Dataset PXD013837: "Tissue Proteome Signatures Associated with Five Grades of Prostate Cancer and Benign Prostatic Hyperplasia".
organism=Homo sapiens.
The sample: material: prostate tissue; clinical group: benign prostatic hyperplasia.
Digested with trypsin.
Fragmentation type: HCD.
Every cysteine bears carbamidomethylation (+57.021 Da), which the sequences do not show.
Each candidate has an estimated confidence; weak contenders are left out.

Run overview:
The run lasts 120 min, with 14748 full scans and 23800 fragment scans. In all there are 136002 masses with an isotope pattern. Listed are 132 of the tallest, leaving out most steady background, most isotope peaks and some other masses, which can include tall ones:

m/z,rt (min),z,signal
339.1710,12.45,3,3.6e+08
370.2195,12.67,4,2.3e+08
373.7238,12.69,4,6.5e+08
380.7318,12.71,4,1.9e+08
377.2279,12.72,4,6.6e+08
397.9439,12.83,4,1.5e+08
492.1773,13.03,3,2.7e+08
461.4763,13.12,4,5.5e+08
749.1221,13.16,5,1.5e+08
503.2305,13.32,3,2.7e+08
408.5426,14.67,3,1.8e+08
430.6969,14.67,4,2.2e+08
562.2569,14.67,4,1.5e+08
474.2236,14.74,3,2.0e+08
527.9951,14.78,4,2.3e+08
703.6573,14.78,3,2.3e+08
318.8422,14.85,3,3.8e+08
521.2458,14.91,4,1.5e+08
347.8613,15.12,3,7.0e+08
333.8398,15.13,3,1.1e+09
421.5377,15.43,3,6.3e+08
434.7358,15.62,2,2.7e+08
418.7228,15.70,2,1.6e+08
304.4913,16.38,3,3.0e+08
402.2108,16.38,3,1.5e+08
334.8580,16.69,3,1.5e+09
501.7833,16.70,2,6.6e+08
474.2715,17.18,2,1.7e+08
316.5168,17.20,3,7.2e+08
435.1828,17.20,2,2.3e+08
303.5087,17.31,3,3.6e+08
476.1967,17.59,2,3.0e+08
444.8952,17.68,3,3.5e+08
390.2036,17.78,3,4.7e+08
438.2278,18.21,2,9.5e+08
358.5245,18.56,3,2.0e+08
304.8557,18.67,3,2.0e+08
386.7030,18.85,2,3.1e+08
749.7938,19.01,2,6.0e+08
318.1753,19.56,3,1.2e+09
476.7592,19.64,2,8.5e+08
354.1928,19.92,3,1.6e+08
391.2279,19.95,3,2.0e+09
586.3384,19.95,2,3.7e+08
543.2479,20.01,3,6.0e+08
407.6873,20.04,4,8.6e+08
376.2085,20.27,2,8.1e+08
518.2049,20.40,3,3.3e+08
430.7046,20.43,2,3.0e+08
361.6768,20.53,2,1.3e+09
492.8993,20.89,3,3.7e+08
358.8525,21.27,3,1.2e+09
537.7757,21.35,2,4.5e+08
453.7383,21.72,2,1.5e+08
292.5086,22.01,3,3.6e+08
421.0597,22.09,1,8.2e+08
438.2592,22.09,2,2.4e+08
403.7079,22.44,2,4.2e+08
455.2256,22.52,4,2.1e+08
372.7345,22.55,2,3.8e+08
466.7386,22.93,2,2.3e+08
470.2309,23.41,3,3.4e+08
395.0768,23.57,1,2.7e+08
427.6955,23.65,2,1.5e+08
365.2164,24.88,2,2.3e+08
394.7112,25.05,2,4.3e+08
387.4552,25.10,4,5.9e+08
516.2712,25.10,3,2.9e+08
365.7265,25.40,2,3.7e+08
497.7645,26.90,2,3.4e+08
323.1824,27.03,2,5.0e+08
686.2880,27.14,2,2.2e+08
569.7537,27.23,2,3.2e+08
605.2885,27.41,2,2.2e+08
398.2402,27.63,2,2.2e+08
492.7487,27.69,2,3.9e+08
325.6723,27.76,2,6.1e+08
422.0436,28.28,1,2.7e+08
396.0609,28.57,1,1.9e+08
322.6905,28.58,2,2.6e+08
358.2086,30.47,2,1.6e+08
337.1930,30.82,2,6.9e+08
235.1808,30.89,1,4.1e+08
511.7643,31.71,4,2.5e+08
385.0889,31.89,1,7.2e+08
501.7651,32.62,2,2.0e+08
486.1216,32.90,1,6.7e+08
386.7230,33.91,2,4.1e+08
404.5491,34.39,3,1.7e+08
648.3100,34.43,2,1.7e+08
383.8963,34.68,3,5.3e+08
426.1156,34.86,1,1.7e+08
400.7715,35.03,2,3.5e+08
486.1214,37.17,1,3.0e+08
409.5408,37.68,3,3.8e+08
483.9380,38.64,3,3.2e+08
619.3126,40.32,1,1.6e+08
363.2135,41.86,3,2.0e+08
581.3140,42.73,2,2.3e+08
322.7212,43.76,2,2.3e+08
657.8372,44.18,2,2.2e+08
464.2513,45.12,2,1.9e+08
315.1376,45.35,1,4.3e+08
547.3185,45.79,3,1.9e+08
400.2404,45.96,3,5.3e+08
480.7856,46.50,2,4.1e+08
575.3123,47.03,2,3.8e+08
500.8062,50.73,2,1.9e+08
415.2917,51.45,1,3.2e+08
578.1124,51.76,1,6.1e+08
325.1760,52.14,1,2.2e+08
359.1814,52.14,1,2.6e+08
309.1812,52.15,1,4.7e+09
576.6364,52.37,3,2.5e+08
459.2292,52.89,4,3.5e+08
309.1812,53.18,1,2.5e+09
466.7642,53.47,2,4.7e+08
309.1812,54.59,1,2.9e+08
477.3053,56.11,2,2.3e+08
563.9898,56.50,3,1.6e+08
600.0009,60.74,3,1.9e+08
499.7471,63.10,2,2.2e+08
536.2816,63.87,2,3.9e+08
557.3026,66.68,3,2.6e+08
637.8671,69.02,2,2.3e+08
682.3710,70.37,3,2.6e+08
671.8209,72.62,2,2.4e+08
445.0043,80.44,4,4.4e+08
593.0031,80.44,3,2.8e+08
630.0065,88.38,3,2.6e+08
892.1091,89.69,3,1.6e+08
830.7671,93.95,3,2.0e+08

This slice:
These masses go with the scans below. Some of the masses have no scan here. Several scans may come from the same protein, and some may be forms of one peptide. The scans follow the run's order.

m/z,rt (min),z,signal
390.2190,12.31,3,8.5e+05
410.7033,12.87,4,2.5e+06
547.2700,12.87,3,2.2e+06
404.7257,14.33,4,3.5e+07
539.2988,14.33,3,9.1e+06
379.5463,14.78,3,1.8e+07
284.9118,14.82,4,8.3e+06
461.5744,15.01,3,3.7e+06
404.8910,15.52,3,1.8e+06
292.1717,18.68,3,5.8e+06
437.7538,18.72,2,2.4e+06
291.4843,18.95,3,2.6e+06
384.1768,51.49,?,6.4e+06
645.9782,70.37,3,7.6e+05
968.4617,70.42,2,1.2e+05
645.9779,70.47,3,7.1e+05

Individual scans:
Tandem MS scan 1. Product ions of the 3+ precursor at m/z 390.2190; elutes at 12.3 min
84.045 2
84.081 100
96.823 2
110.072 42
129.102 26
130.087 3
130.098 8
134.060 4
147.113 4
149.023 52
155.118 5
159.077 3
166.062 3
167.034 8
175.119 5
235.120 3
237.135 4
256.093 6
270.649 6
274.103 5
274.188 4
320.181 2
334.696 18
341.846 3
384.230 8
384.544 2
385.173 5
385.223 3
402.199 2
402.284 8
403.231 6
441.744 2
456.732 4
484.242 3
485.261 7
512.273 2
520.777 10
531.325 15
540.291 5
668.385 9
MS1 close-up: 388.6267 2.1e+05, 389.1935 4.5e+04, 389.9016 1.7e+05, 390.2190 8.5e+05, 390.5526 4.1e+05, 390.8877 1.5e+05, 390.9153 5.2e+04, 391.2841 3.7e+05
Call: KASDVHEVRK, probability 0.99
Ion assignments: immonium K-NH3 84.081, immonium H 110.072, y1-H2O 129.102, y5²⁺ 334.696, y4 531.325, y9²⁺ 520.777, y5 668.385, y6²⁺ 384.230, y3 402.284, y8²⁺ 485.261, internal-ASD-H2O 256.093, b4-NH3 385.173, internal-ASD 274.103, y1 147.113, b5-NH3 484.242, y1-NH3 130.087, internal-EVR 385.223, b4 402.199, precursor-NH3³⁺ 384.544, y7²⁺ 441.744, immonium E-H2O 84.045

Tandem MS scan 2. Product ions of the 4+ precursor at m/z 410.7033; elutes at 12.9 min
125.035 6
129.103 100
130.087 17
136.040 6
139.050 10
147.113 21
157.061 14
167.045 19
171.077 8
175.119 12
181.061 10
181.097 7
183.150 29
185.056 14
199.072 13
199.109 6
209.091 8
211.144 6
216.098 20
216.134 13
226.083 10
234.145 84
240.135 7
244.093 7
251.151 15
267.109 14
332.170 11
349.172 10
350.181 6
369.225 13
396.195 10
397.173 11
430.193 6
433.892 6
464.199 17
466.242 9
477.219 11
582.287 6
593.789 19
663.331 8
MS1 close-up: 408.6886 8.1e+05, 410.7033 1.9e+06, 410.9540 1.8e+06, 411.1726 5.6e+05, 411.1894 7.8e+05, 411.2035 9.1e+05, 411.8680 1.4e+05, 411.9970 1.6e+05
Call: NEPLHEKEAKDDSK, probability 0.99
Ion assignments: y1-H2O 129.103, y2 234.145, internal-PL-CO 183.150, y1 147.113, a2 216.098, y10²⁺ 593.789, y4 464.199, y1-NH3 130.087, internal-LH 251.151, internal-HE 267.109, y2-H2O 216.134, y6²⁺ 332.170, y3 349.172, y10³⁺ 396.195, b2-H2O 226.083, y12³⁺ 466.242, y6 663.331, b2 244.093, internal-AKDD 430.193, y11³⁺ 433.892, internal-PL 211.144

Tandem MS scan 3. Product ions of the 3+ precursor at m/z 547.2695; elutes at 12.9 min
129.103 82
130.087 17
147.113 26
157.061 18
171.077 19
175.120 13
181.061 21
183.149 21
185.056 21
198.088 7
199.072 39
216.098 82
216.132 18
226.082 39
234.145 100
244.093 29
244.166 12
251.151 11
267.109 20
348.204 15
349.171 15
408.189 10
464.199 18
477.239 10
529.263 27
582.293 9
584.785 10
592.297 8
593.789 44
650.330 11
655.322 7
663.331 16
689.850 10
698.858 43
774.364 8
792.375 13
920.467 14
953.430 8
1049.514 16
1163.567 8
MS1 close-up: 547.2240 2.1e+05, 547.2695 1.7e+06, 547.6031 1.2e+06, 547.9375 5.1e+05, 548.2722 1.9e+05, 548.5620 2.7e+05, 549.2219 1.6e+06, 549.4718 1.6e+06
The same neutral mass as scan 2, at another charge and at about the same time. The peaks in common include that scan's b2, y1, y2, y3, y4, y6 and y10²⁺.
Call: NEPLHEKEAKDDSK, probability 0.99
Ion assignments: y2 234.145, y1-H2O 129.103, a2 216.098, y10²⁺ 593.789, y12²⁺ 698.858, b2-H2O 226.082, b2 244.093, y1 147.113, internal-HE 267.109, y4 464.199, y2-H2O 216.132, y1-NH3 130.087, y9 1049.514, y6 663.331, internal-PLH 348.204, y3 349.171, y8 920.467, y7 792.375, y11²⁺ 650.330, internal-LH 251.151, y12-H2O²⁺ 689.850, y10-H2O²⁺ 584.785, y7-H2O 774.364, y5 592.297

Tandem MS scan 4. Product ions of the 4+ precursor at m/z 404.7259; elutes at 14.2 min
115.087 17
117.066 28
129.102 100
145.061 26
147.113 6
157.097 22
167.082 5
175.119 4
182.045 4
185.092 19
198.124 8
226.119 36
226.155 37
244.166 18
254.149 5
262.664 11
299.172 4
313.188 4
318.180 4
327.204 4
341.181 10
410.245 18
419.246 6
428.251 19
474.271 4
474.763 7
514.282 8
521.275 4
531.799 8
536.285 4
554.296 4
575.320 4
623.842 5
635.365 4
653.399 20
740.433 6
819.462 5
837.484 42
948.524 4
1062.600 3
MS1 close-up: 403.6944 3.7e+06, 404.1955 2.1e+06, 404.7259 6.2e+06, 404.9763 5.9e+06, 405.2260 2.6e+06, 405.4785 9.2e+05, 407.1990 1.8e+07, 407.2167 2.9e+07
Call: GSPKPSPQPSPKPSPK, probability 0.99
Ion assignments: y1-H2O 129.102, y8 837.484, y2-H2O 226.155, internal-PQ 226.119, a2 117.066, b2 145.061, y3-H2O²⁺ 157.097, y6 653.399, internal-SP 185.092, y4 428.251, y4-H2O 410.245, y2 244.166, internal-PQ-CO 198.124, y10²⁺ 531.799, y9-NH3²⁺ 474.763, y7 740.433, y8²⁺ 419.246, y1 147.113, internal-SP-H2O 167.082, y12²⁺ 623.842, b6 554.296, y6²⁺ 327.204, y9-H2O²⁺ 474.271, y9-NH3 948.524, y3-H2O 313.188, b6-H2O 536.285, y11²⁺ 575.320, y10 1062.600

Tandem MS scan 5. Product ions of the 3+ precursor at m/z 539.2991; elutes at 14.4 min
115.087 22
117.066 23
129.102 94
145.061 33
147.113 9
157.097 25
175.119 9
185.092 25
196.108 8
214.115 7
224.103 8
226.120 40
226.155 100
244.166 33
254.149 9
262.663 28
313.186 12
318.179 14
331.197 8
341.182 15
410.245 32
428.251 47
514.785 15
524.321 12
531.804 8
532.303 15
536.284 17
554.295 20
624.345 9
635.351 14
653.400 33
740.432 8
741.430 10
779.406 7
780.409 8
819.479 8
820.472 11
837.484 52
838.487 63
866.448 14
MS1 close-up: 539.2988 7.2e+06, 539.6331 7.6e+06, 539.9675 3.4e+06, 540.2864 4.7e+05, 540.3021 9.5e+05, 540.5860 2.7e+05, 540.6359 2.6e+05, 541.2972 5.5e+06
The same neutral mass as scan 4, in a different charge state and at about the same time. Shared peaks include that scan's b6, y1, y2, y4, y6, y7, y8 and y10²⁺.
Call: GSPKPSPQPSPKPSPK, probability 0.99
Ion assignments: y2-H2O 226.155, y1-H2O 129.102, y8 837.484, y4 428.251, internal-PQ 226.120, b2 145.061, y2 244.166, y6 653.400, y4-H2O 410.245, internal-SP 185.092, y3-H2O²⁺ 157.097, a2 117.066, b6 554.295, b6-H2O 536.284, internal-PKPSPQ 635.351, y3-H2O 313.186, y1 147.113, y7 740.432, b3-H2O 224.103, y3 331.197, y8-H2O 819.479, y10²⁺ 531.804, b8 779.406

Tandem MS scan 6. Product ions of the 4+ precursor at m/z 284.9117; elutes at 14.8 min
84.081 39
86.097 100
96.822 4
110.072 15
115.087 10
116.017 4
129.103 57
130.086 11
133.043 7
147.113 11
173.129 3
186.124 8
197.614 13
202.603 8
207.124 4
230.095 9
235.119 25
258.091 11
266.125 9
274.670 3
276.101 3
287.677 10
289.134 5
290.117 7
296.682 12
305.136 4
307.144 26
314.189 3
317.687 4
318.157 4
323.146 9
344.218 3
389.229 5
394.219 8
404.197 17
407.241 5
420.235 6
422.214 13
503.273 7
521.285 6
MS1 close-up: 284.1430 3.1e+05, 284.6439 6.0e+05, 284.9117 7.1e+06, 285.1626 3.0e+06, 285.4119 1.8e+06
Call: IGKPHTVPCK, probability 0.90
Ion assignments: immonium L/I 86.097, y1-H2O 129.103, immonium K-NH3 84.081, y2 307.144, internal-PH 235.119, y3 404.197, immonium H 110.072, y1-NH3 130.086, internal-PC 258.091, y1 147.113, internal-PC-CO 230.095, internal-GK 186.124, y3²⁺ 202.603, y2-NH3 290.117, immonium C(cam) 133.043, internal-GKPH 420.235, y2-H2O 289.134, internal-PH-CO 207.124, b6²⁺ 317.687

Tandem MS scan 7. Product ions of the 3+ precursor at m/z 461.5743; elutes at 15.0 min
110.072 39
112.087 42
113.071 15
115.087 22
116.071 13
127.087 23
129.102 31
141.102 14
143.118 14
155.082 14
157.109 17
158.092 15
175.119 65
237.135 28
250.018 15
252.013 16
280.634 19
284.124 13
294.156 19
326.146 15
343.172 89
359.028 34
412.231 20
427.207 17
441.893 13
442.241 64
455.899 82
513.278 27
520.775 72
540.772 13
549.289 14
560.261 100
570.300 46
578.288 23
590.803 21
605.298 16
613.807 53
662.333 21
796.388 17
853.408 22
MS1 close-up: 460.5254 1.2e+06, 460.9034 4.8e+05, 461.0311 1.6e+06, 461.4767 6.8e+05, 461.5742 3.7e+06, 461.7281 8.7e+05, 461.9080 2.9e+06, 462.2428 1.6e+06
Call: RADVAGPRPCQR, probability 0.99
Ion assignments: y4 560.261, b3 343.172, precursor-NH3³⁺ 455.899, y9²⁺ 520.775, y1 175.119, b4 442.241, y11²⁺ 613.807, b6 570.300, immonium R-NH3 112.087, b5 513.278, internal-GP-CO 127.087, y10²⁺ 578.288, y7-NH3 853.408, b8²⁺ 412.231, y4²⁺ 280.634, y1-H2O 157.109, y7-NH3²⁺ 427.207, y6-NH3 796.388, y11-NH3²⁺ 605.298, b3-NH3 326.146, y1-NH3 158.092, internal-GP 155.082, b10²⁺ 540.772

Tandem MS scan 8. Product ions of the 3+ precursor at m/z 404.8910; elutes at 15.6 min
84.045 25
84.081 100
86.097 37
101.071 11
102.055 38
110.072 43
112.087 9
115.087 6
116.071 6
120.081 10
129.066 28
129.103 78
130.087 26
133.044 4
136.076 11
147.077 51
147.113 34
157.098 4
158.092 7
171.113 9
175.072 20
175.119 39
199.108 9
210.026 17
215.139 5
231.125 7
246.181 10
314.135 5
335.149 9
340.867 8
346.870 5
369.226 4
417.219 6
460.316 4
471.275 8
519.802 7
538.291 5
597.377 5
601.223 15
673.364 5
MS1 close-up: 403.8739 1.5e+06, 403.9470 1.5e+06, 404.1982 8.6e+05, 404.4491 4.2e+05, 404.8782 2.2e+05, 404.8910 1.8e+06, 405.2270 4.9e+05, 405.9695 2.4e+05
Call: SSPTDKHTLVK, probability 0.99
Ion assignments: immonium K-NH3 84.081, y1-H2O 129.103, a2 147.077, immonium H 110.072, immonium L/I 86.097, y1 147.113, y1-NH3 130.087, b2 175.072, y2 246.181, y8²⁺ 471.275, y9²⁺ 519.802, internal-PTD 314.135, y9³⁺ 346.870, y5 597.377, y4 460.316

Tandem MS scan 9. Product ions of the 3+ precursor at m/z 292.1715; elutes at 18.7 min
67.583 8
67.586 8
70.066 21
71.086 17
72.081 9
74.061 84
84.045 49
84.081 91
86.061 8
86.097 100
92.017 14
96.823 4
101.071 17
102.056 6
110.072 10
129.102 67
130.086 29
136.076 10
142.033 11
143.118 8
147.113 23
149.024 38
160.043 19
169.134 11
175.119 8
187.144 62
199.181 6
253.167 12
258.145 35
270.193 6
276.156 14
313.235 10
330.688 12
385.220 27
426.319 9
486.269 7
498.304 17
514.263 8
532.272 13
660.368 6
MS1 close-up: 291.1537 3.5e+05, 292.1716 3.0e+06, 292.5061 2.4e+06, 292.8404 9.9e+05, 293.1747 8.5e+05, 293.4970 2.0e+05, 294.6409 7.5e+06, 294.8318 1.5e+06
Call: TLLRDEK, probability 0.85
Ion assignments: immonium L/I 86.097, immonium K-NH3 84.081, y1²⁺ 74.061, y1-H2O 129.102, a2 187.144, immonium E-H2O 84.045, y2-H2O 258.145, y1-NH3 130.086, internal-LRD 385.220, y1 147.113, internal-LLRD 498.304, y2 276.156, y5²⁺ 330.688, internal-LRDE 514.263, y5 660.368, immonium E 102.056

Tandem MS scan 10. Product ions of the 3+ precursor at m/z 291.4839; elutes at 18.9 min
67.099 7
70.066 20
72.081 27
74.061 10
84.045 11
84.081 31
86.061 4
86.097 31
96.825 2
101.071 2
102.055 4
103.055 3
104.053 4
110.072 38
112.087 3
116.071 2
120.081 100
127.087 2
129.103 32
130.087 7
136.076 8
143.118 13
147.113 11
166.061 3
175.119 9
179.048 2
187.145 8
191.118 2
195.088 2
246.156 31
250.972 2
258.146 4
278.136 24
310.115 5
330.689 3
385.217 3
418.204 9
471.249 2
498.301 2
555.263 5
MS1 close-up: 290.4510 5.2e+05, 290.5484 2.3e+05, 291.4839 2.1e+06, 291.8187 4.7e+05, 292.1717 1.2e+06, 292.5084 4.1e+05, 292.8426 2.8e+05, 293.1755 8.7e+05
Call: FAVHGDAR, probability 0.95
Ion assignments: immonium F 120.081, immonium H 110.072, y2 246.156, immonium V 72.081, y5²⁺ 278.136, y4 418.204, y1 175.119, internal-HGD 310.115, y5 555.263, immonium R-NH3 112.087, a2 191.118, internal-HG 195.088

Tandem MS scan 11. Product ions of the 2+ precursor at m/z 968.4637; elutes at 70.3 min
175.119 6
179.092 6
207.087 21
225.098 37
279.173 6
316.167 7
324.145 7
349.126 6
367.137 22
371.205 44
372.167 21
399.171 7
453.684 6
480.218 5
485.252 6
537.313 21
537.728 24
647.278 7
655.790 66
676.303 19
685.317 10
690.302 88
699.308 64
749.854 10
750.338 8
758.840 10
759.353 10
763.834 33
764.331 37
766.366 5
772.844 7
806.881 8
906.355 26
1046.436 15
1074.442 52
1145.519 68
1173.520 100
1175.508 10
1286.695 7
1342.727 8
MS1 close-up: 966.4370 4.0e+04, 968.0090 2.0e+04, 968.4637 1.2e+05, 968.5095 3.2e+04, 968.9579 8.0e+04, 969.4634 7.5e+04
Call: RVDQCSCPAVHSFIFI, probability 0.99
Ion assignments: b10 1173.520, b12-H2O²⁺ 690.302, a10 1145.519, b11²⁺ 655.790, b12²⁺ 699.308, b9 1074.442, b3 371.205, internal-HS 225.098, b13-NH3²⁺ 764.331, b13-H2O²⁺ 763.834, b7 906.355, b9²⁺ 537.728, internal-HS-H2O 207.087, internal-HSF 372.167, b11-NH3²⁺ 647.278, b13²⁺ 772.844, internal-HSFI 485.252, y2 279.173

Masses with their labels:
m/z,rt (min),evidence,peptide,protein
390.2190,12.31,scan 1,KASDVHEVRK,PKM
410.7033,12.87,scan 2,NEPLHEKEAKDDSK,LMOD1
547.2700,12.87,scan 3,NEPLHEKEAKDDSK,LMOD1
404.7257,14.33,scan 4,GSPKPSPQPSPKPSPK,LMOD1
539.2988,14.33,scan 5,GSPKPSPQPSPKPSPK,LMOD1
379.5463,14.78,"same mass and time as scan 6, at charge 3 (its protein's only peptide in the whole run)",IGKPHTVPCK,RPS2 (rests on one peptide)
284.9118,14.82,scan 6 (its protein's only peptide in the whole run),IGKPHTVPCK,RPS2 (rests on one peptide)
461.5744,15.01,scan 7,RADVAGPRPCQR,SMTN
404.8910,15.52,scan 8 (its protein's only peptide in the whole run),SSPTDKHTLVK,ATP2B3 (or a close relative) (rests on one peptide)
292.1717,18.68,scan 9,TLLRDEK,TLN1
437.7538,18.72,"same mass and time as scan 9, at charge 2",TLLRDEK,TLN1
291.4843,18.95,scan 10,FAVHGDAR,TPPP
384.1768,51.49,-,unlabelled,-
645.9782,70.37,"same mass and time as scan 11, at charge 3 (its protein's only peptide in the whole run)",RVDQCSCPAVHSFIFI,SBSPON (rests on one peptide)
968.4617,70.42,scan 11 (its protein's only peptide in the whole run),RVDQCSCPAVHSFIFI,SBSPON (rests on one peptide)
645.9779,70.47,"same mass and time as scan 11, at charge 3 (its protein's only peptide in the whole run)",RVDQCSCPAVHSFIFI,SBSPON (rests on one peptide)

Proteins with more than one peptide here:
- Scans 2, 3, 4 and 5: 2 peptides of Leiomodin-1 (LMOD1, P29536). These scans cover residues 274-287 and 507-522 of its 600 residues.